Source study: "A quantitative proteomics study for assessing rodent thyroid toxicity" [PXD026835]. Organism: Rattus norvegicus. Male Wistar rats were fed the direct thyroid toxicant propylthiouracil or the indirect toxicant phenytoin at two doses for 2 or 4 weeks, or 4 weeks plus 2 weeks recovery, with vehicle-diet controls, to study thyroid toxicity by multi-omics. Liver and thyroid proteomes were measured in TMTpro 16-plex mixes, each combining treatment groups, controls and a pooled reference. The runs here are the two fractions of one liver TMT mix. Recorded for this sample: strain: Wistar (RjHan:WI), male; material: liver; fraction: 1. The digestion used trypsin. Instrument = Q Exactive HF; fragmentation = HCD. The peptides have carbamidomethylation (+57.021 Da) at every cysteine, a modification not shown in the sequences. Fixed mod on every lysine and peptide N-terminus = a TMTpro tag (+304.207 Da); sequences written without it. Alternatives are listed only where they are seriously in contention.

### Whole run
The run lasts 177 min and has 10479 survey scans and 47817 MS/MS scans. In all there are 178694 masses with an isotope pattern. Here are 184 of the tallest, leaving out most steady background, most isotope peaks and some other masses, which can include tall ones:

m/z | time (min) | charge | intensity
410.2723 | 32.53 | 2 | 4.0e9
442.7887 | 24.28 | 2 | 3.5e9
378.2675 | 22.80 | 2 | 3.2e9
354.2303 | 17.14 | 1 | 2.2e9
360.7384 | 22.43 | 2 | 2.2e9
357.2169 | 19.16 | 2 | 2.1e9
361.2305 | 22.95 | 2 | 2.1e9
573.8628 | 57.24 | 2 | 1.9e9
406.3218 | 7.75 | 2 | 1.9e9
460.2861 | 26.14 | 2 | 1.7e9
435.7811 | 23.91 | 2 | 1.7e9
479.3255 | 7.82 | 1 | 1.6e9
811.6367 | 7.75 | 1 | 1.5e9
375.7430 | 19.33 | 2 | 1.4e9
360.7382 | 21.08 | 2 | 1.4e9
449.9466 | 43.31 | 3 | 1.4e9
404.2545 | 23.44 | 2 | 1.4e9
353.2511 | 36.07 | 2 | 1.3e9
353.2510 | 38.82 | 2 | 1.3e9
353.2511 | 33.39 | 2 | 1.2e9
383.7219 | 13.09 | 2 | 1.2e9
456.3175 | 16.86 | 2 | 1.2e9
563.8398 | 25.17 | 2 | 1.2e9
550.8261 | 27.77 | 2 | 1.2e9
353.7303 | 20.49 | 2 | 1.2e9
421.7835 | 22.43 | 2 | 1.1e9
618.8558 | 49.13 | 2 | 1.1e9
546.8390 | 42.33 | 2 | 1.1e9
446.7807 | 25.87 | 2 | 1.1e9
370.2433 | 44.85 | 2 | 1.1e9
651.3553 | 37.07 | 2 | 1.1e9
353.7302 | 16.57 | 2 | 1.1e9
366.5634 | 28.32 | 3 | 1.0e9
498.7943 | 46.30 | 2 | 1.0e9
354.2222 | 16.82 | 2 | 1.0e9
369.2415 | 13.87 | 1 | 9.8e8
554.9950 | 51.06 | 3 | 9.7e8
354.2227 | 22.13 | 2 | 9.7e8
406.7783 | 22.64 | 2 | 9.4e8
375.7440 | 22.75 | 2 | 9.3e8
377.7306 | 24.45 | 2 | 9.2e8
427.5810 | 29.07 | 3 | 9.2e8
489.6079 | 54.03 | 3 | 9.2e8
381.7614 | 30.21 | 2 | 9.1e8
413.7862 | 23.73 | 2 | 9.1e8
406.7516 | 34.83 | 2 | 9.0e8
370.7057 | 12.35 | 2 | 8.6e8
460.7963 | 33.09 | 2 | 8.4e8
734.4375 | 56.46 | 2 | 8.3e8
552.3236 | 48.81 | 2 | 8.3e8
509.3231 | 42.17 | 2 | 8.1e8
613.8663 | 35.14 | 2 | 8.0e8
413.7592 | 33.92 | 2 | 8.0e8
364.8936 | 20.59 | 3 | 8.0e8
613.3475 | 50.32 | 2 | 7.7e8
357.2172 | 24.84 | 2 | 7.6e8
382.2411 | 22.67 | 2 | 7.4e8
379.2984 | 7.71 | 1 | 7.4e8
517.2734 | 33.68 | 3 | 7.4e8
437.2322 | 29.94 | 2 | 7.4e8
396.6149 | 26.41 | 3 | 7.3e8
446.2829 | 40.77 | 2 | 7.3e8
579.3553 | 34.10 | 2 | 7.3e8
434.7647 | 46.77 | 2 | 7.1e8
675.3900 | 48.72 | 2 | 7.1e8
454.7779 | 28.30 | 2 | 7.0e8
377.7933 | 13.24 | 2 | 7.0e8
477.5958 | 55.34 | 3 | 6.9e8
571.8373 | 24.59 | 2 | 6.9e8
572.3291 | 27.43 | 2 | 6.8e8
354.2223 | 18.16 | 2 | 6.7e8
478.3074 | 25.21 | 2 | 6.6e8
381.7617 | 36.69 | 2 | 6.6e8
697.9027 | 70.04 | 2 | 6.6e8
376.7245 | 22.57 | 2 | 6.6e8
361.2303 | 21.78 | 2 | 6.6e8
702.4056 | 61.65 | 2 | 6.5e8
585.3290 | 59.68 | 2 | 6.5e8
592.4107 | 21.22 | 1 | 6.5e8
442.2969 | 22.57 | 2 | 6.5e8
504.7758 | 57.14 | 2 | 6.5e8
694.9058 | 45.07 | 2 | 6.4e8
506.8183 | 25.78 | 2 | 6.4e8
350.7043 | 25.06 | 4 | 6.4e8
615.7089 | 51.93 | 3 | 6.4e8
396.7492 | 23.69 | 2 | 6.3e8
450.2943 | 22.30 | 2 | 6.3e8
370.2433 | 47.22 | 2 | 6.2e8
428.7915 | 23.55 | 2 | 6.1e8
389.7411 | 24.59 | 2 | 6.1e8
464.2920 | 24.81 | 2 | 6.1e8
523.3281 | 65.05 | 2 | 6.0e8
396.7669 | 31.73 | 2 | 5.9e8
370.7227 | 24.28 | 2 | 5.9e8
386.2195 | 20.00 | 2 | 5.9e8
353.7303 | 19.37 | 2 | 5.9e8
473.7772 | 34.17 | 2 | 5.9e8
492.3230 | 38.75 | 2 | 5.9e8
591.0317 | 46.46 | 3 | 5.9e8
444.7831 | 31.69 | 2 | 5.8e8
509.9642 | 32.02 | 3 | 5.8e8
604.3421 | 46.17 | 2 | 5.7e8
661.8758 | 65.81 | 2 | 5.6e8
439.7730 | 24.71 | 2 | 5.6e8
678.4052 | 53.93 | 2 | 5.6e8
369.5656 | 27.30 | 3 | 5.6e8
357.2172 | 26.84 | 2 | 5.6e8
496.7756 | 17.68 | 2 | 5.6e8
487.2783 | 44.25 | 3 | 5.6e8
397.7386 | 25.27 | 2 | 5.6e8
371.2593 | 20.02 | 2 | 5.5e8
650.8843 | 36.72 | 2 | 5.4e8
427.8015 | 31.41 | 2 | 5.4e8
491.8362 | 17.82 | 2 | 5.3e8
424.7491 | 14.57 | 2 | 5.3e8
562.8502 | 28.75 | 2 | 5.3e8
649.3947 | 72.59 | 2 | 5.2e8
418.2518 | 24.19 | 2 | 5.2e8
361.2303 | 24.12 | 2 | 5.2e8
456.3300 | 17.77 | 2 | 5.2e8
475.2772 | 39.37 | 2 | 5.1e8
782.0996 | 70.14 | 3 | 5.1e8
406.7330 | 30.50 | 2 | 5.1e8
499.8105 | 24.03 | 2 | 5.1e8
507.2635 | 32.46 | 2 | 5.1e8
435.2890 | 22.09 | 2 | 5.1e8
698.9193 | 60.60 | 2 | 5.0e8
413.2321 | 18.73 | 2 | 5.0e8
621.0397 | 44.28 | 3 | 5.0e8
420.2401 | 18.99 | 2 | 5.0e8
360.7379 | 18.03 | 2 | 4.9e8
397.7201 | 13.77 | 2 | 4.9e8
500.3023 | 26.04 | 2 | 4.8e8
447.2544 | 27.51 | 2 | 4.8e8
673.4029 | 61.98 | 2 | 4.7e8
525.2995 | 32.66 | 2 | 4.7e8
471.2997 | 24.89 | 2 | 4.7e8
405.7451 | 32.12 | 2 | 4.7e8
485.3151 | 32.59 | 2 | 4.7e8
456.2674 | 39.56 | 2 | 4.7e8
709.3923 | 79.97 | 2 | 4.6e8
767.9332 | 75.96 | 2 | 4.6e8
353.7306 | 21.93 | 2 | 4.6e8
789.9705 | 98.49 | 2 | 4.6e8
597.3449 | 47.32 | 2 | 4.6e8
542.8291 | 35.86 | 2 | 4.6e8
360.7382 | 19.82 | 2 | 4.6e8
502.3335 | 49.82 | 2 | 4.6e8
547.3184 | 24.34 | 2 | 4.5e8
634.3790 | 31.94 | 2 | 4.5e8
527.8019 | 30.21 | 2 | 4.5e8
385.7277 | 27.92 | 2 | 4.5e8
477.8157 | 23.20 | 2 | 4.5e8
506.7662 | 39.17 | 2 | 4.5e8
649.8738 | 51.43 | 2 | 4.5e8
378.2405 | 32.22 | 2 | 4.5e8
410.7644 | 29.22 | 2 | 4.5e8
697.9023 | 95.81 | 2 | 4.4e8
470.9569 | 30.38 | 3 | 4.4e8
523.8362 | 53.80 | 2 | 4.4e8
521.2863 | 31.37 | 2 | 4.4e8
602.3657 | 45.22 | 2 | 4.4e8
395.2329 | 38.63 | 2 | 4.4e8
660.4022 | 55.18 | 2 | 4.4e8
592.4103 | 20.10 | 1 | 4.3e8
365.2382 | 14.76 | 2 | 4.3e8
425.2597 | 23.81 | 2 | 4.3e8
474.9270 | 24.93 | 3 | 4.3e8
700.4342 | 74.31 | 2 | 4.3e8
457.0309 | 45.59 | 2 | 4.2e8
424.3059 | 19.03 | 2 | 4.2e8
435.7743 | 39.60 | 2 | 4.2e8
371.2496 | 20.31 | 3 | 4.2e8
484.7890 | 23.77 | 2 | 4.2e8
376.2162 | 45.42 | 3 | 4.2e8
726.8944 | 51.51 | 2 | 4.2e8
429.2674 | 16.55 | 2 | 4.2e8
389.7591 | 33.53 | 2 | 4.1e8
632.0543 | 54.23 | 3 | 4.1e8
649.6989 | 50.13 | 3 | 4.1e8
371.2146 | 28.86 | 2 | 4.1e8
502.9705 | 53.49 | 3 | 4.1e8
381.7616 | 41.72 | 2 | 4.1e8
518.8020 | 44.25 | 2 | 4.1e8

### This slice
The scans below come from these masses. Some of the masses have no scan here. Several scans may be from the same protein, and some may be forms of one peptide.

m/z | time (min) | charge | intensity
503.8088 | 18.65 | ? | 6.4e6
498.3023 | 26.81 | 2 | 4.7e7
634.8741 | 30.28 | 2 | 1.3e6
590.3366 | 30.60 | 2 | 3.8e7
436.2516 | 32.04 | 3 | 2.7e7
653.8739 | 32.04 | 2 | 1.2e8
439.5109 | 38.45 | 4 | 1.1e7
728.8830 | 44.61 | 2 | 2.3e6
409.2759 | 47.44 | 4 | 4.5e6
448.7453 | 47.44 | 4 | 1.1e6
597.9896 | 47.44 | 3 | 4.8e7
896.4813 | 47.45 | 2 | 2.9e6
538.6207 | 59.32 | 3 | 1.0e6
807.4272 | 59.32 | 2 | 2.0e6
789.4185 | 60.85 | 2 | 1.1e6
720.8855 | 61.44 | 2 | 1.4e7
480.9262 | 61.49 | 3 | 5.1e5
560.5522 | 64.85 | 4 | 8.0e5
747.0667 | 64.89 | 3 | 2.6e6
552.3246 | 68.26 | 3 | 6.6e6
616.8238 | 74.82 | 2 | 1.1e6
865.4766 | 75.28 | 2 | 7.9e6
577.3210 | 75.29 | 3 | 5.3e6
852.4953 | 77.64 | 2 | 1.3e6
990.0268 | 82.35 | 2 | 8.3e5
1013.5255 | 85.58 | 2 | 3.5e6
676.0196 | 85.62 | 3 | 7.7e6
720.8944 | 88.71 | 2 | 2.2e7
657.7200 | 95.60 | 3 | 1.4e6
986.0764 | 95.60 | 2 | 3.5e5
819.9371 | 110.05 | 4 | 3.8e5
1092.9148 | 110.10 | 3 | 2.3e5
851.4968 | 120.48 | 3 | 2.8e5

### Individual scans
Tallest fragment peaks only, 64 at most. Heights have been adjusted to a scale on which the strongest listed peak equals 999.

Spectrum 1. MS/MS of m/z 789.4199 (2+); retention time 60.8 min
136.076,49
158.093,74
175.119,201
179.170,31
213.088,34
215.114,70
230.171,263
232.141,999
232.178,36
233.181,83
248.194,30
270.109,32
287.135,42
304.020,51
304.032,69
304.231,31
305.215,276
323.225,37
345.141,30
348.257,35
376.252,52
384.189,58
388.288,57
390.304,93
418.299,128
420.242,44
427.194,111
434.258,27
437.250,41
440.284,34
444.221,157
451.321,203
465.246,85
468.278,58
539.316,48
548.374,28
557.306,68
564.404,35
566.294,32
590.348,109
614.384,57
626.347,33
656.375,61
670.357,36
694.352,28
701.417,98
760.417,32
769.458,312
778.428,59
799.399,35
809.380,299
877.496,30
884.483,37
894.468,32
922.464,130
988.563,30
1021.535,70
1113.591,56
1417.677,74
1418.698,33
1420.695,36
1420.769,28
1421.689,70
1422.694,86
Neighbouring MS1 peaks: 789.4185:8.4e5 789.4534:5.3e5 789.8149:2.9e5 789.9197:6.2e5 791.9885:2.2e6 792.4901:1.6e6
Candidate: CTQDIVLPDGR, 0.99
From: Cytochrome P450 4F4 (Cyp4f4, P51869) (or a close relative)
Fragment assignments:
y1-NH3 158.093
y1 175.119
internal-PD 213.088
y2-NH3 215.114
y2 232.141
internal-PDG 270.109
intact tag 305.215
internal-TQD 345.141
y4-NH3 427.194
a1 437.250
y4 444.221
b1 465.246
y5 557.306
b2 566.294
y6 656.375
b3 694.352
y7 769.458
b4 809.380
y8 884.483
a5 894.468
b5 922.464
b6 1021.535
y10 1113.591

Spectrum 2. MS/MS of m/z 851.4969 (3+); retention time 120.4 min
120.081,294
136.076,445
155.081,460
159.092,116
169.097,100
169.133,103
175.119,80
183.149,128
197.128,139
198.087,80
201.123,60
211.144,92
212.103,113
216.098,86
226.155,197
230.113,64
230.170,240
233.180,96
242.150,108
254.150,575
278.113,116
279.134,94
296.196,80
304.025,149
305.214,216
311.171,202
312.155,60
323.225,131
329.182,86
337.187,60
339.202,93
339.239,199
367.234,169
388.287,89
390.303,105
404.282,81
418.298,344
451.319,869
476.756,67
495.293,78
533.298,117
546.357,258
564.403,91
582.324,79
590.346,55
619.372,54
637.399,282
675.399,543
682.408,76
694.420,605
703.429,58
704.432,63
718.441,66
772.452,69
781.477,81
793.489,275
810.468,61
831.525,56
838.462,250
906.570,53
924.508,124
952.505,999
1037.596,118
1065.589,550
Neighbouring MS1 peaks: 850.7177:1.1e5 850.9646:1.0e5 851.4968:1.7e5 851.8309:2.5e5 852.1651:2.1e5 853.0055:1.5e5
Candidate: LQEYNIPGVIQSLVGWK, 0.99
From: Phosphatidate cytidylyltransferase 2 (Cds2, Q91XU8)
Fragment assignments:
imm(Y) 136.076
internal-PG 155.081
imm(W) 159.092
internal-IP-CO 183.149
internal-QS-H2O 198.087
internal-SL 201.123
internal-IP 211.144
internal-QS 216.098
internal-IQ 242.150
internal-PGV 254.150
internal-YN 278.113
intact tag 305.214
internal-IQS-H2O 311.171
internal-IQS 329.182
y3-NH3(2+) 339.202
internal-IPGV 367.234
a1 390.303
b1 418.298
y1 451.319
internal-PGVIQ 495.293
b2 546.357
internal-PGVIQS 582.324
y2 637.399
b3 675.399
y3 694.420
y4 793.489
a4 810.468
b4 838.462
y5 906.570
a5 924.508
b5 952.505
a6 1037.596
b6 1065.589

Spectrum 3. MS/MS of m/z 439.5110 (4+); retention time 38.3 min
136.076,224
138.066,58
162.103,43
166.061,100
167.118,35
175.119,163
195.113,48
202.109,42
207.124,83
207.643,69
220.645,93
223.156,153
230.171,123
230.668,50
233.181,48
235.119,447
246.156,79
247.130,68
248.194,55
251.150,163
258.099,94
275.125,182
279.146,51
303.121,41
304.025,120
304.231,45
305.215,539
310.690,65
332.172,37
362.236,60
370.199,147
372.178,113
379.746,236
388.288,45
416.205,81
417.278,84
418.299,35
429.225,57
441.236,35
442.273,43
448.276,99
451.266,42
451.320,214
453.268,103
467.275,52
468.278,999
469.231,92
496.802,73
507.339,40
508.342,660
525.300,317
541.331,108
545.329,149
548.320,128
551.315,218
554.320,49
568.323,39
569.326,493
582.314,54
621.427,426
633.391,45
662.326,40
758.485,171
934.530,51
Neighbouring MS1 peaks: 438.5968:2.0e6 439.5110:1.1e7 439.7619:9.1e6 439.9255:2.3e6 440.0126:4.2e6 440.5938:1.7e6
Candidate: YTPPPHHLGK, 0.99
From: NADH dehydrogenase [ubiquinone] iron-sulfur protein 5 (rCG_31129, A6IS32)
Fragment assignments:
imm(Y) 136.076
internal-PP-CO 167.118
internal-PP 195.113
internal-PH-CO 207.124
internal-HL-CO 223.156
internal-PH 235.119
internal-HH-CO 247.130
internal-HL 251.150
internal-HH 275.125
intact tag 305.215
internal-PPH 332.172
internal-PHH 372.178
y4(2+) 379.746
internal-PPPH 429.225
y5(2+) 448.276
y1 451.320
b1 468.278
internal-PPHH 469.231
y6(2+) 496.802
y2 508.342
a2 541.331
y7(2+) 545.329
b2-H2O 551.315
b2 569.326
internal-PPHHL 582.314
y3 621.427
y4 758.485

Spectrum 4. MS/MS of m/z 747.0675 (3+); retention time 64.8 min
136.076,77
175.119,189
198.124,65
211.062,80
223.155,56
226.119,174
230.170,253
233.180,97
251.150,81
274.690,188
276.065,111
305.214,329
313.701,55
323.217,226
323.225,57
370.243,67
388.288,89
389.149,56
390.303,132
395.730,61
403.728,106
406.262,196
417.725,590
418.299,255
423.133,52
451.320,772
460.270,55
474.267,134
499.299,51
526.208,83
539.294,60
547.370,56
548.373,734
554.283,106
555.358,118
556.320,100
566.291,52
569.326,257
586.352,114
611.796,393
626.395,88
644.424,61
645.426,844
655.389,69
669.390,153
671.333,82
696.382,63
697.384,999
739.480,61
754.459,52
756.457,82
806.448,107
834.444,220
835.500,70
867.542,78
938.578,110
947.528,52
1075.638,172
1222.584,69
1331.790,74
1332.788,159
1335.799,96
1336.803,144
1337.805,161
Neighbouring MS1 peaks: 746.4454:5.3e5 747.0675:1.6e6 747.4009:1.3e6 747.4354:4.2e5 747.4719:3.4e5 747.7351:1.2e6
Candidate: TYQHLCDFPQPPK, 0.99
From: Cytochrome P450 4F4 (Cyp4f4, P51869)
Fragment assignments:
imm(Y) 136.076
internal-PQ-CO 198.124
internal-HL-CO 223.155
internal-PQ 226.119
internal-HL 251.150
y2(2+) 274.690
internal-CD 276.065
intact tag 305.214
y3(2+) 323.217
internal-LCD 389.149
b1 406.262
b4(2+) 417.725
internal-CDF 423.133
y1 451.320
b5(2+) 474.267
internal-HLCD 526.208
y2 548.373
b6(2+) 554.283
b2 569.326
b7(2+) 611.796
y3 645.426
a3 669.390
b3 697.384
y4-NH3 756.457
a4 806.448
b4 834.444
b5 947.528
b7 1222.584

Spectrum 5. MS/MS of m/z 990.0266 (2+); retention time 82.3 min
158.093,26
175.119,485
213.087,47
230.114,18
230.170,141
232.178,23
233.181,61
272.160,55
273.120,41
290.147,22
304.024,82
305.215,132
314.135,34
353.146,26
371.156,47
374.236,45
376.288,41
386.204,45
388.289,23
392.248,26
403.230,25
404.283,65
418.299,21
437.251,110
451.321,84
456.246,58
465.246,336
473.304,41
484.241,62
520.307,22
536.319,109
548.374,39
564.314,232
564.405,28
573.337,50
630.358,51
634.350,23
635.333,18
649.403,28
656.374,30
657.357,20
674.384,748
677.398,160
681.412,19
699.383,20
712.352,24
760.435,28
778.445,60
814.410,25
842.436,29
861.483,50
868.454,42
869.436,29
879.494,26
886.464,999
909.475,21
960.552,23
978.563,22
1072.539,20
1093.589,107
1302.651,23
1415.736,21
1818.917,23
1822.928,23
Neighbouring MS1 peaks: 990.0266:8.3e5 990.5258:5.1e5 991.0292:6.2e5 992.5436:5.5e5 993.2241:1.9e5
Candidate: CVLTTVDPDTGIIDR, 0.99
From: Mitochondrial amidoxime reducing component 2 (Mtarc2, O88994)
Fragment assignments:
y1-NH3 158.093
y1 175.119
internal-DP 213.087
internal-TGI 272.160
y2-NH3 273.120
y2 290.147
intact tag 305.215
internal-PDT 314.135
internal-PDTG 371.156
y3-NH3 386.204
y3 403.230
a1 437.251
b1 465.246
internal-PDTGI 484.241
a2 536.319
b2 564.314
y5 573.337
a3 649.403
y6-H2O 656.374
y6-NH3 657.357
y6 674.384
b3 677.398
b4-H2O 760.435
b4 778.445
b5-H2O 861.483
y8-H2O 868.454
y8-NH3 869.436
b5 879.494
y8 886.464
b6-H2O 960.552
b6 978.563
b7 1093.589
y12 1302.651
y13 1415.736

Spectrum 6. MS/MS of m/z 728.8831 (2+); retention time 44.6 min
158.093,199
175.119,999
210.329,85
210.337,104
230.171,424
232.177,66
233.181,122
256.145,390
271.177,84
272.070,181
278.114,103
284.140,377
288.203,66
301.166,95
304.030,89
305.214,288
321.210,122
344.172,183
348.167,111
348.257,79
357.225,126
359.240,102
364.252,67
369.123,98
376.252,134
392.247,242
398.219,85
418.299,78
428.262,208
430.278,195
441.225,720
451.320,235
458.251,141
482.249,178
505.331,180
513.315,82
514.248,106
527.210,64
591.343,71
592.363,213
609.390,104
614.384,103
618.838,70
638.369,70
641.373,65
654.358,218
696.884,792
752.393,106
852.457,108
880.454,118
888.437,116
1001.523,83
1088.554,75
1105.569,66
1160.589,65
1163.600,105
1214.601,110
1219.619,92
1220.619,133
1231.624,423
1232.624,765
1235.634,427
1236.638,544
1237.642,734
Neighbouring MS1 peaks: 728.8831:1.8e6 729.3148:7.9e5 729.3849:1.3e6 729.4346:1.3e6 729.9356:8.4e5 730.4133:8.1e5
Candidate: SLSCQM(+15.99)AALR, 0.99
From: Asialoglycoprotein receptor 1 (Asgr1, P02706)
Fragment assignments:
y1-NH3 158.093
y1 175.119
y2-NH3 271.177
y2 288.203
intact tag 305.214
y3 359.240
a1 364.252
b1 392.247
y4 430.278
b2 505.331
y5-CH4SO 513.315
b3 592.363
y6-CH4SO 641.373
prec-CH4SO(2+) 696.884
b4 752.393
a5 852.457
b5 880.454
y8-CH4SO 888.437
y9-CH4SO 1001.523
b8-CH4SO 1105.569

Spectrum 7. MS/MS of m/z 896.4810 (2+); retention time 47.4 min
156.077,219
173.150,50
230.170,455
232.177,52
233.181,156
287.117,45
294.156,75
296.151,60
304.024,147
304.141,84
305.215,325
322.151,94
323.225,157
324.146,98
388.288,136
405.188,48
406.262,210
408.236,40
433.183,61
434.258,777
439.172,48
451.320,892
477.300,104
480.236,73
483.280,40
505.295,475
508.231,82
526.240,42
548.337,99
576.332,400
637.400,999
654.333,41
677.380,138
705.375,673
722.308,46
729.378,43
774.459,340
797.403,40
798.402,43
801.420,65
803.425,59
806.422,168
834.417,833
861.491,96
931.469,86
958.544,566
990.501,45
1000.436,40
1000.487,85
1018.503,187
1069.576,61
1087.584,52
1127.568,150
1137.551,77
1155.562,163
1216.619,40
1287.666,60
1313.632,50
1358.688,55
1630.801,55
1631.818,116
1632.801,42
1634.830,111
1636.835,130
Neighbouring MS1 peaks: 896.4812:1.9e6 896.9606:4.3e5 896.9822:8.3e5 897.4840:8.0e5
Candidate: EAAEEPSHWK, 0.99
From: Carboxylesterase 1D (Ces1d, P16303)
Fragment assignments:
internal-HW-CO 296.151
internal-PSH-H2O 304.141
intact tag 305.215
internal-PSH 322.151
internal-HW 324.146
a1 406.262
b1 434.258
y1 451.320
a2 477.300
b2 505.295
internal-PSHW 508.231
a3 548.337
b3 576.332
y2 637.400
a4 677.380
b4 705.375
y3 774.459
a5 806.422
b5 834.417
y4 861.491
b6 931.469
y5 958.544
a7 990.501
b7-H2O 1000.487
b7 1018.503
y6-H2O 1069.576
y6 1087.584
a8 1127.568
b8-H2O 1137.551
b8 1155.562
y7 1216.619
y8 1287.666

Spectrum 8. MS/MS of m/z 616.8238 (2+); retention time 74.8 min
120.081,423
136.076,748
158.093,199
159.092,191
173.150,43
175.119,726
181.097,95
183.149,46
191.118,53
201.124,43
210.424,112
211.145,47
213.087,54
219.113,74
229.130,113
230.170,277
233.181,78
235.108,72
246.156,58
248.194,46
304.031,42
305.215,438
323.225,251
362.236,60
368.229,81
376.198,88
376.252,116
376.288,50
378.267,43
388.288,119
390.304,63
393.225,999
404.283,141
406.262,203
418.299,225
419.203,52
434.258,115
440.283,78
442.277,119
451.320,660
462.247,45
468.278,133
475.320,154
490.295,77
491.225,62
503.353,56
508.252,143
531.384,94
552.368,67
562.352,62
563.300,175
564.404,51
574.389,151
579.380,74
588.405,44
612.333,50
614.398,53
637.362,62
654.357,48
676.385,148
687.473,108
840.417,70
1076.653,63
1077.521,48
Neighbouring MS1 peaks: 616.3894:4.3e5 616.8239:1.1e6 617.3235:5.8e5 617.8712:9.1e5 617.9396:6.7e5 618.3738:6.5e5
Candidate: YWAN(+0.98)FAR, 0.99
From: Carboxylesterase 1D (Ces1d, P16303) (or a close relative)
Fragment assignments:
imm(F) 120.081
imm(Y) 136.076
y1-NH3 158.093
imm(W) 159.092
y1 175.119
internal-FA-CO 191.118
internal-FA 219.113
y2-NH3 229.130
y2 246.156
intact tag 305.215
y3-NH3 376.198
y3 393.225
a1 440.283
b1 468.278
y4-NH3 491.225
y4 508.252
b2 654.357
b4 840.417

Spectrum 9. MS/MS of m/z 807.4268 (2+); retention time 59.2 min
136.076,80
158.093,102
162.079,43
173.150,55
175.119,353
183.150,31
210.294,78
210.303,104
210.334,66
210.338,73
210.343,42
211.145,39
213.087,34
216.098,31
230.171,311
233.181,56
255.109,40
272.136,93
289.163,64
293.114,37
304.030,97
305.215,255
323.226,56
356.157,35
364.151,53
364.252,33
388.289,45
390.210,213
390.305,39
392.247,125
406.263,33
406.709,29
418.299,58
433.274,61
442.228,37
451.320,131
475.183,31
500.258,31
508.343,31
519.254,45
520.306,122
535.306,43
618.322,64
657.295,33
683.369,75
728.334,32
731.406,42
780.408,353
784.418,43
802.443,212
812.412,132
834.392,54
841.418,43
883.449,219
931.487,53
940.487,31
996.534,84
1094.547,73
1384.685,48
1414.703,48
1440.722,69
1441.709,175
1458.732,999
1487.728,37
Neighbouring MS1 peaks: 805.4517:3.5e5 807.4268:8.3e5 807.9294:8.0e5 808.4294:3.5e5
Candidate: SQYEALVETNR, 0.99
Fragment assignments:
imm(Y) 136.076
y1-NH3 158.093
y1 175.119
y2-NH3 272.136
y2 289.163
intact tag 305.215
internal-YEA 364.151
a1 364.252
y3 390.210
b1 392.247
y4 519.254
b2 520.306
y5 618.322
b3 683.369
y6 731.406
a4 784.418
y7 802.443
b4 812.412
b5 883.449
y8 931.487
b6 996.534
y9 1094.547

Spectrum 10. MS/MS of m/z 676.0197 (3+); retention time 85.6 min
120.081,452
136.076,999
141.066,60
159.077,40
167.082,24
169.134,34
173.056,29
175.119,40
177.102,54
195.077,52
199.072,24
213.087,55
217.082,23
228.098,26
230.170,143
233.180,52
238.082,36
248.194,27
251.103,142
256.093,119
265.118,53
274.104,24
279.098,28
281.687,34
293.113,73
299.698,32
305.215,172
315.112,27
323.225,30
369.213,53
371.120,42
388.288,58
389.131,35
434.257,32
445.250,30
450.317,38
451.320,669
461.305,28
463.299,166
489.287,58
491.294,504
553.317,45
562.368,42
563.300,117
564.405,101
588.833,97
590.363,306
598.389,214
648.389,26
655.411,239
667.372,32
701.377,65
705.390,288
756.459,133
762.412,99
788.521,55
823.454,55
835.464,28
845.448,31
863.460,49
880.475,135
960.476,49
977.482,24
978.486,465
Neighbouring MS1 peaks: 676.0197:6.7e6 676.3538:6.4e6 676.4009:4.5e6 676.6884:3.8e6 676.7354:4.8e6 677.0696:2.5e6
Candidate: WVDGTDYETGFK, 0.99
From: Asialoglycoprotein receptor 1 (Asgr1, P02706)
Fragment assignments:
imm(F) 120.081
imm(Y) 136.076
internal-GT-H2O 141.066
internal-GT 159.077
internal-DG 173.056
internal-TD-H2O 199.072
internal-TD 217.082
internal-DY-CO 251.103
internal-DGT-H2O 256.093
internal-YE-CO 265.118
internal-DGT 274.104
internal-DY 279.098
internal-YE 293.113
y2(2+) 299.698
intact tag 305.215
internal-DGTD 389.131
y1 451.320
a1 463.299
b1 491.294
a2 562.368
b2 590.363
y2 598.389
y3 655.411
b3 705.390
y4 756.459
b4 762.412
a5 835.464
b5-H2O 845.448
b5 863.460
b6-H2O 960.476
b6 978.486

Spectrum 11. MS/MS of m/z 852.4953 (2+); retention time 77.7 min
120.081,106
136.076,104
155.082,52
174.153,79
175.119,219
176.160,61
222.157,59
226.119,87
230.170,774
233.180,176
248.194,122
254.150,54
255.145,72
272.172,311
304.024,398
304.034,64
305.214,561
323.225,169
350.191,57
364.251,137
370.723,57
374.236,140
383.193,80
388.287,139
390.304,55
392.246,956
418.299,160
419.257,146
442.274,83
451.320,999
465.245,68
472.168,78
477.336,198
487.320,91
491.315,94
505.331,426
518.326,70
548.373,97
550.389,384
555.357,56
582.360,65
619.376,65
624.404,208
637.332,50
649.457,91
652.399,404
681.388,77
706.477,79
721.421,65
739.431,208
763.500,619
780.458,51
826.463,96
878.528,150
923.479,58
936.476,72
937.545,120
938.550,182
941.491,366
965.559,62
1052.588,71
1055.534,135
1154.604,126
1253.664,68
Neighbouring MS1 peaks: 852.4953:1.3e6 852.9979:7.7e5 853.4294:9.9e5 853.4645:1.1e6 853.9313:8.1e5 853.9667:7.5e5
Candidate: SLFSSN(+0.98)GGVVK, 0.99
From: Polypyrimidine tract-binding protein 1 (Ptbp1, Q00438)
Fragment assignments:
imm(F) 120.081
intact tag 305.214
a1 364.251
b1 392.246
y1 451.320
a2 477.336
b2-H2O 487.320
b2 505.331
y2 550.389
a3 624.404
y3 649.457
b3 652.399
y4 706.477
b4-H2O 721.421
b4 739.431
y5 763.500
b5 826.463
y6 878.528
b6-H2O 923.479
b6 941.491
y7 965.559
y8 1052.588
b8 1055.534
b9 1154.604
b10 1253.664

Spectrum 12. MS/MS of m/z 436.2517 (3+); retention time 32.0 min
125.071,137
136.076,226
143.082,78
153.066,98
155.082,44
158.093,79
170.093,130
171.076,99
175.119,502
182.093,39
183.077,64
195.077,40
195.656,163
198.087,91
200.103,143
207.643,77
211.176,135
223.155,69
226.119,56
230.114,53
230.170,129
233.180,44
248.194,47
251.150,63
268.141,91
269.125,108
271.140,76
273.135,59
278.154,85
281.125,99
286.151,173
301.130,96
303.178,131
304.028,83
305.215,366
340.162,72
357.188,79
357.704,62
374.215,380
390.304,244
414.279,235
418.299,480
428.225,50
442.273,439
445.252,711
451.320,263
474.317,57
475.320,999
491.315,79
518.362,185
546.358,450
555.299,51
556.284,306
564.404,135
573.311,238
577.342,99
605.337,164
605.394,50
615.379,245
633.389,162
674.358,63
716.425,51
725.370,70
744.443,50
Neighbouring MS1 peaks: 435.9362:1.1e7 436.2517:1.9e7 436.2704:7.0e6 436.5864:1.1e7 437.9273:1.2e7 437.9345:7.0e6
Candidate: IGASTQAAQR, 0.99
From: Carboxylesterase 1D (Ces1d, P16303)
Fragment assignments:
internal-AA 143.082
y1-NH3 158.093
y1 175.119
internal-QA 200.103
internal-TQ 230.114
internal-QAA 271.140
y2-NH3 286.151
y2 303.178
intact tag 305.215
y3-NH3 357.188
y3 374.215
a1 390.304
b1 418.299
y4-NH3 428.225
y4 445.252
b2 475.320
a3 518.362
b3 546.358
y5-NH3 556.284
y5 573.311
a4 605.394
b4-H2O 615.379
b4 633.389
y6 674.358
b5-H2O 716.425

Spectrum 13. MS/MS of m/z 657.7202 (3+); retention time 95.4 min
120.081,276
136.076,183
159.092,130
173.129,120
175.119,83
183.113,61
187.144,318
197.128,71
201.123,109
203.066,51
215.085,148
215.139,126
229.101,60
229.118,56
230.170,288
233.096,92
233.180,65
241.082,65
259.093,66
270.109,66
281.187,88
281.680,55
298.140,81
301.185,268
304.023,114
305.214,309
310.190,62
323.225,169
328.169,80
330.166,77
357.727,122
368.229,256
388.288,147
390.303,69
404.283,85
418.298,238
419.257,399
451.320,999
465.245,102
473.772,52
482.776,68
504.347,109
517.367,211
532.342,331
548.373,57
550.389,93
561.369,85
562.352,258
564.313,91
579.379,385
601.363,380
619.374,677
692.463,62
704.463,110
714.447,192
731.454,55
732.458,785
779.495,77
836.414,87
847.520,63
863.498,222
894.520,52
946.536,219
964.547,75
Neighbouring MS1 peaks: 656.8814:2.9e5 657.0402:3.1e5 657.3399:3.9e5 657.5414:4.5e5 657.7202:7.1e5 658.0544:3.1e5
Candidate: NISLMTLDSLQK, 0.99
From: Cytochrome P450 4F4 (Cyp4f4, P51869) (or a close relative)
Fragment assignments:
internal-IS-CO 173.129
internal-IS-H2O 183.113
internal-TL-CO 187.144
internal-TL-H2O 197.128
internal-IS 201.123
internal-DS 203.066
internal-MT-H2O 215.085
internal-TL 215.139
internal-LD 229.118
internal-MT 233.096
y2-NH3(2+) 281.680
intact tag 305.214
internal-TLD 330.166
b1 419.257
y1 451.320
a2 504.347
b2 532.342
y2-H2O 561.369
y2-NH3 562.352
y2 579.379
b3-H2O 601.363
b3 619.374
y3 692.463
a4 704.463
b4-H2O 714.447
b4 732.458
y4 779.495
b5 863.498
y5 894.520
b6-H2O 946.536
b6 964.547

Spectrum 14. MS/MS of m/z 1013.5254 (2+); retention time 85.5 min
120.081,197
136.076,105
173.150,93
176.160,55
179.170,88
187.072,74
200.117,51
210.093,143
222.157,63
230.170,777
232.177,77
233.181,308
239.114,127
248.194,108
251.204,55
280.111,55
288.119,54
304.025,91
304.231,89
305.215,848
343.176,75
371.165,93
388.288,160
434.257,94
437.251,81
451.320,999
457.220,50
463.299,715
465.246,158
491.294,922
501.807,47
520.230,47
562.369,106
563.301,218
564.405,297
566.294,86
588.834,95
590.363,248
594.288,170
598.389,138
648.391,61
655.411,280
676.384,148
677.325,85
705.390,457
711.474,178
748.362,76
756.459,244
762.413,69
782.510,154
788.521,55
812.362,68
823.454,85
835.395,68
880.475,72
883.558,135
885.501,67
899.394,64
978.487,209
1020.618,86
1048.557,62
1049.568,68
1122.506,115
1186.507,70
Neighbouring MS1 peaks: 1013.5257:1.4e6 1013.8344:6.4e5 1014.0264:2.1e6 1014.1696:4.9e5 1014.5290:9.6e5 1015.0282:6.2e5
The same neutral mass as scan 10, at another charge and at about the same time. Recurring here: scan 10's b2, b3, b4, b6, y1, y2, y3 and y4.
Candidate: WVDGTDYETGFK, 0.99
From: Asialoglycoprotein receptor 1 (Asgr1, P02706)
Fragment assignments:
imm(F) 120.081
imm(Y) 136.076
internal-ETG 288.119
intact tag 305.215
y1 451.320
a1 463.299
b1 491.294
a2 562.369
b2 590.363
y2 598.389
y3 655.411
b3 705.390
y4 756.459
b4 762.413
y5 885.501
b6 978.487
y6 1048.557
y6 M+1 1049.568

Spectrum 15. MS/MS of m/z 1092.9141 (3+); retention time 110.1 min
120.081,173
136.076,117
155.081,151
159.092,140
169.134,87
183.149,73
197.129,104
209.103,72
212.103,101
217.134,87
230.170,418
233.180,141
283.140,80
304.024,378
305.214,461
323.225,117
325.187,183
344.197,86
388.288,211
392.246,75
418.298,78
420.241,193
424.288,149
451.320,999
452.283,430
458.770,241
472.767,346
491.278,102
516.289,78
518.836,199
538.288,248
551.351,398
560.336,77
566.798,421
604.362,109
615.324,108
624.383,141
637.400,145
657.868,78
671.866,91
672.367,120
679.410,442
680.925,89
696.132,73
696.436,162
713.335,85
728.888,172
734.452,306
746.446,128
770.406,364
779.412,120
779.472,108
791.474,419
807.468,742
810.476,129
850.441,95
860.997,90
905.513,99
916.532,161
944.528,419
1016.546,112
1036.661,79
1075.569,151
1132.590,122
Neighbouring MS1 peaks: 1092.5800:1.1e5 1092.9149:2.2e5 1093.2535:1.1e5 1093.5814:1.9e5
Candidate: FVQQHMGPLNTWIGLTDQNGPWK with an M+1 precursor, 0.95
From: Asialoglycoprotein receptor 1 (Asgr1, P02706)
Fragment assignments:
imm(F) 120.081
internal-GP 155.081
imm(W) 159.092
intact tag 305.214
internal-PLN 325.187
a1 424.288
y1 451.320
b1 452.283
b5(2+) 472.767
b6(2+) 538.288
b2 551.351
b7(2+) 566.798
b8(2+) 615.324
y2 637.400
b9(2+) 671.866
b9(2+) M+1 672.367
b3 679.410
b10(2+) 728.888
y3 734.452
b11-H2O(2+) 770.406
b11(2+) 779.412
a4 779.472
y4 791.474
b4 807.468
y5 905.513
a5 916.532
b5 944.528
y6-NH3 1016.546
b6 1075.569
b7 1132.590

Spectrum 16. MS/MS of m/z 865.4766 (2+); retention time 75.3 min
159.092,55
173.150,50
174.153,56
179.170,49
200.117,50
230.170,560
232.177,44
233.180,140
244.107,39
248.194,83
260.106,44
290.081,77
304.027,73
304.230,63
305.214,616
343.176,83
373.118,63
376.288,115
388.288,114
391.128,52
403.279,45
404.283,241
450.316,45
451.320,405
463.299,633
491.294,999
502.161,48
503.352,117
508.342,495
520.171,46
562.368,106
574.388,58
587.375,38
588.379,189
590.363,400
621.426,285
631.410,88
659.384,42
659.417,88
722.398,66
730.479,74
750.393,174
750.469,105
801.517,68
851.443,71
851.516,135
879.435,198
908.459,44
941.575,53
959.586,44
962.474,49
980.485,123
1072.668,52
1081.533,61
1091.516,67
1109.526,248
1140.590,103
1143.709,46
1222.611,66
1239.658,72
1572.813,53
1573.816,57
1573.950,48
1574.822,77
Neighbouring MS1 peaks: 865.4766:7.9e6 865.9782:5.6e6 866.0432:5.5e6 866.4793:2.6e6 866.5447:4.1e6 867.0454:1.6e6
Candidate: WVCETELGK, 0.99
From: Asialoglycoprotein receptor 1 (Asgr1, P02706)
Fragment assignments:
imm(W) 159.092
internal-VC 260.106
internal-CE 290.081
intact tag 305.214
internal-CET-H2O 373.118
internal-CET 391.128
y1 451.320
a1 463.299
b1 491.294
y2 508.342
internal-CETE 520.171
a2 562.368
b2 590.363
y3 621.426
a3 722.398
b3 750.393
y4 750.469
a4 851.443
y5 851.516
b4 879.435
b5-H2O 962.474
b5 980.485
a6 1081.533
b6-H2O 1091.516
b6 1109.526
y7 1140.590
b7 1222.611
y8 1239.658
Another precursor seems to contribute: VVAGVASALAHK (2+, m/z 866.04): b2 503.352, b3 574.388, y2 588.379, b4 631.410, y3 659.417, b5 730.479, b6 801.517, b8 959.586, b9 1072.668, b10 1143.709

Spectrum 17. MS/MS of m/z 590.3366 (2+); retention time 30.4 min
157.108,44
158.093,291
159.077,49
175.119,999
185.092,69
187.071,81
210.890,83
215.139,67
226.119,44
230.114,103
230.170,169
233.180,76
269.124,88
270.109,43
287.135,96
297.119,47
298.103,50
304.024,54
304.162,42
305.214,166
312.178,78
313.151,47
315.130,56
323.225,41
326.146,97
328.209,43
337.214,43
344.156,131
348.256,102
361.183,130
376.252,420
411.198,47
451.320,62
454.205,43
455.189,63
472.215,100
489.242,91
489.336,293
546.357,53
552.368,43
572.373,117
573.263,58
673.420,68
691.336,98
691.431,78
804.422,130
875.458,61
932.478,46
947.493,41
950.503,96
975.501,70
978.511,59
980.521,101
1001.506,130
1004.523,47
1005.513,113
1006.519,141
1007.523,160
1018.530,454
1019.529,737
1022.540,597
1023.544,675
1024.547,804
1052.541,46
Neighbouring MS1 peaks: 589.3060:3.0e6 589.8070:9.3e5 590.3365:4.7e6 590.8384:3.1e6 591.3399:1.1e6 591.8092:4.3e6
Candidate: ALTTQGER, 0.99
From: Asialoglycoprotein receptor 1 (Asgr1, P02706)
Fragment assignments:
y1-H2O 157.108
y1-NH3 158.093
y1 175.119
y2-NH3 287.135
internal-QGE-H2O 297.119
y2 304.162
intact tag 305.214
internal-QGE 315.130
y3-NH3 344.156
a1 348.256
y3 361.183
b1 376.252
y4-NH3 472.215
y4 489.242
b2 489.336
b3-H2O 572.373
y5-NH3 573.263
b4-H2O 673.420
y6 691.336
b4 691.431
y7 804.422

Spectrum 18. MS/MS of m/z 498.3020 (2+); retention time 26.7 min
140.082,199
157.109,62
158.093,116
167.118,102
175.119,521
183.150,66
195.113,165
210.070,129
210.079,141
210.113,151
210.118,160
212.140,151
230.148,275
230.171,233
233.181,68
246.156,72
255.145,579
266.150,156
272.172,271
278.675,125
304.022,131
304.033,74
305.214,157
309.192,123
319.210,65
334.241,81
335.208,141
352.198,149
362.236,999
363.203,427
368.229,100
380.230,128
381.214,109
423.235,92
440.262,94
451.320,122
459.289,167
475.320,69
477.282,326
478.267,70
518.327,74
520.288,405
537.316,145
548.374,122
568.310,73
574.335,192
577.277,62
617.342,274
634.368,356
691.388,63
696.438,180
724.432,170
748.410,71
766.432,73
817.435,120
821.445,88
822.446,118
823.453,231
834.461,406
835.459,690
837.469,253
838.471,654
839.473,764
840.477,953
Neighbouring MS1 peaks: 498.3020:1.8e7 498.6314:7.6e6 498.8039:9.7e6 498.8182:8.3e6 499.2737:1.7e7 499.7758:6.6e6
Candidate: GPPPAPR, 0.95
From: Asialoglycoprotein receptor 1 (Asgr1, P02706)
Fragment assignments:
y1-H2O 157.109
y1-NH3 158.093
y1 175.119
y2-NH3 255.145
internal-PPA 266.150
y2 272.172
intact tag 305.214
a1 334.241
b1 362.236
internal-PPPA 363.203
y4-NH3 423.235
y4 440.262
b2 459.289
y5-NH3 520.288
y5 537.316
y6-NH3 617.342
y6 634.368
a5 696.438
b5 724.432

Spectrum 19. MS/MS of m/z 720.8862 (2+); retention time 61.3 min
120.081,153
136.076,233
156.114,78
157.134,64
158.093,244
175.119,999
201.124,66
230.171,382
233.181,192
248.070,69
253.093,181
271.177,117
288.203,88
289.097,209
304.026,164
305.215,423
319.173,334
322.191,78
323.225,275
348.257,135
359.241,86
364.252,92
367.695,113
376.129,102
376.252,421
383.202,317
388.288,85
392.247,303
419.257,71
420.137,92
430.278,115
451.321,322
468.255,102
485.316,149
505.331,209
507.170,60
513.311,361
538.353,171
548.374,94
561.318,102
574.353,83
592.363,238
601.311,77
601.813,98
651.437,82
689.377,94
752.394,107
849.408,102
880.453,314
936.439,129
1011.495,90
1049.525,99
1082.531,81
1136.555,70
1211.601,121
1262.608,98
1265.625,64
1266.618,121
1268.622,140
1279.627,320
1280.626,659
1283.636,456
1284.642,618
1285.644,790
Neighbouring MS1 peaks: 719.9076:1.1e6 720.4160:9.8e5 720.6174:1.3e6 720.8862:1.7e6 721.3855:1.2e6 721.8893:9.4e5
Compared with scan 6, the neutral mass is about 15.99 Da lighter. The peaks in common include that scan's b2, b3, b4, b5, y1, y2, y3 and y4.
Candidate: SLSCQMAALR, 0.99
From: Asialoglycoprotein receptor 1 (Asgr1, P02706)
Fragment assignments:
y1-NH3 158.093
y1 175.119
y2-NH3 271.177
y2 288.203
intact tag 305.215
y3 359.241
a1 364.252
internal-SCQ 376.129
b1 392.247
internal-CQM 420.137
y4 430.278
b2 505.331
internal-SCQM 507.170
y5 561.318
b3-H2O 574.353
b3 592.363
y6 689.377
b4 752.394
y7 849.408
b5 880.453
y8 936.439
b6 1011.495
y9 1049.525
b7 1082.531

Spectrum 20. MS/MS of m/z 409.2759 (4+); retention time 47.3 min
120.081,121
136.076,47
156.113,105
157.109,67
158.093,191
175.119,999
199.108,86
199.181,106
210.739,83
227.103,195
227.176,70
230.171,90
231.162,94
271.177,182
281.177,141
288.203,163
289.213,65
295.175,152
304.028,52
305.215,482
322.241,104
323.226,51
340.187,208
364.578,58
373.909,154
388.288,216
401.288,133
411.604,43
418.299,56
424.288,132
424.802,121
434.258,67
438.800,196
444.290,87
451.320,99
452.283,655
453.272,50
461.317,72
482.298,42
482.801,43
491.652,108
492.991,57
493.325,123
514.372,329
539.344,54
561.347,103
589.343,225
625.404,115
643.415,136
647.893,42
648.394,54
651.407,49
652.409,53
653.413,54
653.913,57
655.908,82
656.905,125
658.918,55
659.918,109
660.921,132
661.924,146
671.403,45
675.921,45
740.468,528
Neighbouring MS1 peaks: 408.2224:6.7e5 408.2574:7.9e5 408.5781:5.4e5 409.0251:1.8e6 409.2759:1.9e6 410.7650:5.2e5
Candidate: RKPELILR with an M+1 precursor, 0.50; else RKPEIILR with an M+1 precursor, 0.50
Mass alone cannot separate the I and L versions.
From: Cytochrome P450 4F4 (Cyp4f4, P51869) (or a close relative)
Fragment assignments (first sequence):
y1-H2O 157.109
y1-NH3 158.093
y1 175.119
b1(2+) 231.162
y2-NH3 271.177
y2 288.203
intact tag 305.215
internal-PEL 340.187
b4(3+) 373.909
y3 401.288
b5(3+) 411.604
b2-NH3(2+) 438.800
internal-PELI 453.272
b1 461.317
y4 514.372
y5-H2O 625.404
y5 643.415
y6 740.468

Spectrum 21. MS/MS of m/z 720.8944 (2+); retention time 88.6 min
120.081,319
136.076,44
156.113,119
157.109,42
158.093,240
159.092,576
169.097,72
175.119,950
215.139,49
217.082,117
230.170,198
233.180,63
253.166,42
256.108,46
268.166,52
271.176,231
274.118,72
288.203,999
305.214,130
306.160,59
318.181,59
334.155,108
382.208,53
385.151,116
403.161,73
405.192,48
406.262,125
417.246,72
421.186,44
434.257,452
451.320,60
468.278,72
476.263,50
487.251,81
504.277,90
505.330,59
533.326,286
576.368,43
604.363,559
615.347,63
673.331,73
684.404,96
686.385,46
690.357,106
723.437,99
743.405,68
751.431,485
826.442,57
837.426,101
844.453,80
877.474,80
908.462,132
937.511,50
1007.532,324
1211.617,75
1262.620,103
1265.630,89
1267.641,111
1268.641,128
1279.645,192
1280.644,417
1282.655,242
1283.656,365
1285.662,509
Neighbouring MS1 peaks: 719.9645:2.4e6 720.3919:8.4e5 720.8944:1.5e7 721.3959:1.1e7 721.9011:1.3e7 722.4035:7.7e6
Candidate: EVAFWSELR, 0.99
From: Carboxylesterase 1D (Ces1d, P16303)
Fragment assignments:
imm(F) 120.081
y1-H2O 157.109
y1-NH3 158.093
imm(W) 159.092
y1 175.119
internal-SE 217.082
internal-WS-H2O 256.108
y2-NH3 271.176
internal-WS 274.118
y2 288.203
intact tag 305.214
internal-FW-CO 306.160
internal-VAF 318.181
internal-FW 334.155
internal-WSE-H2O 385.151
internal-WSE 403.161
internal-AFW 405.192
a1 406.262
y3 417.246
internal-FWS 421.186
b1 434.257
y4-NH3 487.251
y4 504.277
a2 505.330
b2 533.326
a3 576.368
b3 604.363
y5-NH3 673.331
y5 690.357
a4 723.437
b4 751.431
y6 837.426
y7 908.462
b5 937.511
y8 1007.532
Another precursor seems to contribute: YFAGTMAEETAPAVLER (3+, m/z 720.70): b2 615.347, y6 684.404, b3 686.385, b4 743.405, b5 844.453

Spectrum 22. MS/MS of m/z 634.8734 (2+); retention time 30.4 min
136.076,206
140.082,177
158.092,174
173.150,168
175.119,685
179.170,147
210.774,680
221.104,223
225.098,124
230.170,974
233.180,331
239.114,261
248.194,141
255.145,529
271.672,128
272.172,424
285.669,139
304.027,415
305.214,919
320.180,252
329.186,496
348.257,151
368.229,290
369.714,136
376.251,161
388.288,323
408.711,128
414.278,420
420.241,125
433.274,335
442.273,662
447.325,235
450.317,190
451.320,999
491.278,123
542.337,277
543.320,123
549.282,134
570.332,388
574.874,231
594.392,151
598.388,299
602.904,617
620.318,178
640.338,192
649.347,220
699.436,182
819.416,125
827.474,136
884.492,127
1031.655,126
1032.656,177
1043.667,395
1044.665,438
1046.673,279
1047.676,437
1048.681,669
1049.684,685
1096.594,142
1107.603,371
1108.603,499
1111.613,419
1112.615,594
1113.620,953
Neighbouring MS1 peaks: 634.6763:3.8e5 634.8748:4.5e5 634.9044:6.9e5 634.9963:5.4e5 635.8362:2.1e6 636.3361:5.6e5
Candidate: HQSVQLPR, 0.99
From: Polypyrimidine tract-binding protein 1 (Ptbp1, Q00438)
Fragment assignments:
y1-NH3 158.092
y1 175.119
y2-NH3 255.145
y2 272.172
intact tag 305.214
y3-NH3 368.229
b4-H2O(2+) 369.714
a1 414.278
b1 442.273
a2 542.337
b2 570.332
b3-NH3 640.338
y7 827.474
b5 884.492

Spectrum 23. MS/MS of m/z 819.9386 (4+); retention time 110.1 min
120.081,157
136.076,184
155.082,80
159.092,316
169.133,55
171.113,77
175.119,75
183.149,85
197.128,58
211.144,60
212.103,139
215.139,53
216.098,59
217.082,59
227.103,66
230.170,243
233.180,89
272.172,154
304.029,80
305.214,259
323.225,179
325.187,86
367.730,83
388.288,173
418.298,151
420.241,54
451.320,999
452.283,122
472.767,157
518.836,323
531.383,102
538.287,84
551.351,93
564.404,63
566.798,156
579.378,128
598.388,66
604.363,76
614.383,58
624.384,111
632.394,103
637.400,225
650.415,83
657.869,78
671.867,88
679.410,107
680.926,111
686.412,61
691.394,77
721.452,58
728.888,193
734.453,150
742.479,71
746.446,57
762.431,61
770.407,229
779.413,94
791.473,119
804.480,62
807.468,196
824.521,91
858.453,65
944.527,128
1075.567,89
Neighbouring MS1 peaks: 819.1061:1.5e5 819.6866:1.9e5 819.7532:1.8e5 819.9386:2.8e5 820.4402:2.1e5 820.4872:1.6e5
Candidate: FVQQHMGPLNTWIGLTDQNGPWK with an M+1 precursor, 0.95
From: Asialoglycoprotein receptor 1 (Asgr1, P02706)
Fragment assignments:
imm(F) 120.081
internal-GP 155.082
imm(W) 159.092
internal-IG 171.113
internal-PL-CO 183.149
internal-LT-H2O 197.128
internal-PL 211.144
internal-LT 215.139
internal-NT 216.098
internal-TD 217.082
intact tag 305.214
internal-PLN 325.187
y3(2+) 367.730
y1 451.320
b1 452.283
b5(2+) 472.767
b6(2+) 538.287
b2 551.351
b7(2+) 566.798
y2 637.400
b9(2+) 671.867
b3 679.410
b10(2+) 728.888
y3 734.453
b11-H2O(2+) 770.407
b11(2+) 779.413
y4 791.473
b4 807.468
b5 944.527
b6 1075.567

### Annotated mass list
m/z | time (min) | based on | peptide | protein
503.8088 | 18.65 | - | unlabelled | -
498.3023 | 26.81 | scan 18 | GPPPAPR | Asgr1
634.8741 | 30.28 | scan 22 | HQSVQLPR | Ptbp1
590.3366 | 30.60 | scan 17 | ALTTQGER | Asgr1
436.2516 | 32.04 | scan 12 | IGASTQAAQR | Ces1d
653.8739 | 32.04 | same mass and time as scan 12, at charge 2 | IGASTQAAQR | Ces1d
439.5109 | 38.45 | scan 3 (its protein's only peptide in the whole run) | YTPPPHHLGK | NADH dehydrogenase [ubiquinone] iron-sulfur protein 5 (A6IS32) (rests on one peptide)
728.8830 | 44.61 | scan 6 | SLSCQM(+15.99)AALR | Asgr1
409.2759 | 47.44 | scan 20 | RKPELILR with an M+1 precursor (I or L uncertain) | Cyp4f4 (or a close relative)
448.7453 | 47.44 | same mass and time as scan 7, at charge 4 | EAAEEPSHWK | Ces1d
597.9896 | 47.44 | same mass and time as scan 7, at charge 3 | EAAEEPSHWK | Ces1d
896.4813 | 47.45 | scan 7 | EAAEEPSHWK | Ces1d
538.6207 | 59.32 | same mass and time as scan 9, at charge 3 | SQYEALVETNR | -
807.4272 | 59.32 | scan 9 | SQYEALVETNR | -
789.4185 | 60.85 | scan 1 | CTQDIVLPDGR | Cyp4f4 (or a close relative)
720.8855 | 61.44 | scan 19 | SLSCQMAALR | Asgr1
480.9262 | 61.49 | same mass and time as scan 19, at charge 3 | SLSCQMAALR | Asgr1
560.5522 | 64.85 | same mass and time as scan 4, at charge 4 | TYQHLCDFPQPPK | Cyp4f4
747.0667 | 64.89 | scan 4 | TYQHLCDFPQPPK | Cyp4f4
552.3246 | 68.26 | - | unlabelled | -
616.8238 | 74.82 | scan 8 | YWAN(+0.98)FAR | Ces1d (or a close relative)
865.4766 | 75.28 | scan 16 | WVCETELGK | Asgr1
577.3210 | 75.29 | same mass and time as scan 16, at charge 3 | WVCETELGK | Asgr1
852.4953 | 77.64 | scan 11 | SLFSSN(+0.98)GGVVK | Ptbp1
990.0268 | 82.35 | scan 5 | CVLTTVDPDTGIIDR | Mtarc2
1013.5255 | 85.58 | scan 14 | WVDGTDYETGFK | Asgr1
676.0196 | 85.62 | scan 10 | WVDGTDYETGFK | Asgr1
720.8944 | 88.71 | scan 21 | EVAFWSELR | Ces1d
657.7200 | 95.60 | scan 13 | NISLMTLDSLQK | Cyp4f4 (or a close relative)
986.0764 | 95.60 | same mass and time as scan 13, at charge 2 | NISLMTLDSLQK | Cyp4f4 (or a close relative)
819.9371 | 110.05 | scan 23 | FVQQHMGPLNTWIGLTDQNGPWK with an M+1 precursor | Asgr1
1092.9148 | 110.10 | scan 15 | FVQQHMGPLNTWIGLTDQNGPWK with an M+1 precursor | Asgr1
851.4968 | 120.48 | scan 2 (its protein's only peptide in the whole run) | LQEYNIPGVIQSLVGWK | Cds2 (rests on one peptide)

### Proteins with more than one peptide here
- Scans 1, 4, 13 and 20: 4 peptides of Cytochrome P450 4F4 (Cyp4f4, P51869). These scans cover residues 44-56, 194-205, 402-412 and 500-507 of its 522 residues. 3 of the peptides could also come from a close relative.
- Scans 6, 10, 14, 15, 16, 17, 18, 19 and 23: 6 peptides of Asialoglycoprotein receptor 1 (Asgr1, P02706). These scans cover residues 23-29, 89-96, 135-144, 199-233 and 274-282 of its 284 residues.
- Scans 7, 8, 12 and 21: 4 peptides of Carboxylesterase 1D (Ces1d, P16303). These scans cover residues 497-503, 527-536, 541-549 and 552-561 of its 565 residues. 1 of the peptides could also come from a close relative.
- Scans 11 and 22: 2 peptides of Polypyrimidine tract-binding protein 1 (Ptbp1, Q00438). These scans cover residues 436-443 and 497-507 of its 556 residues.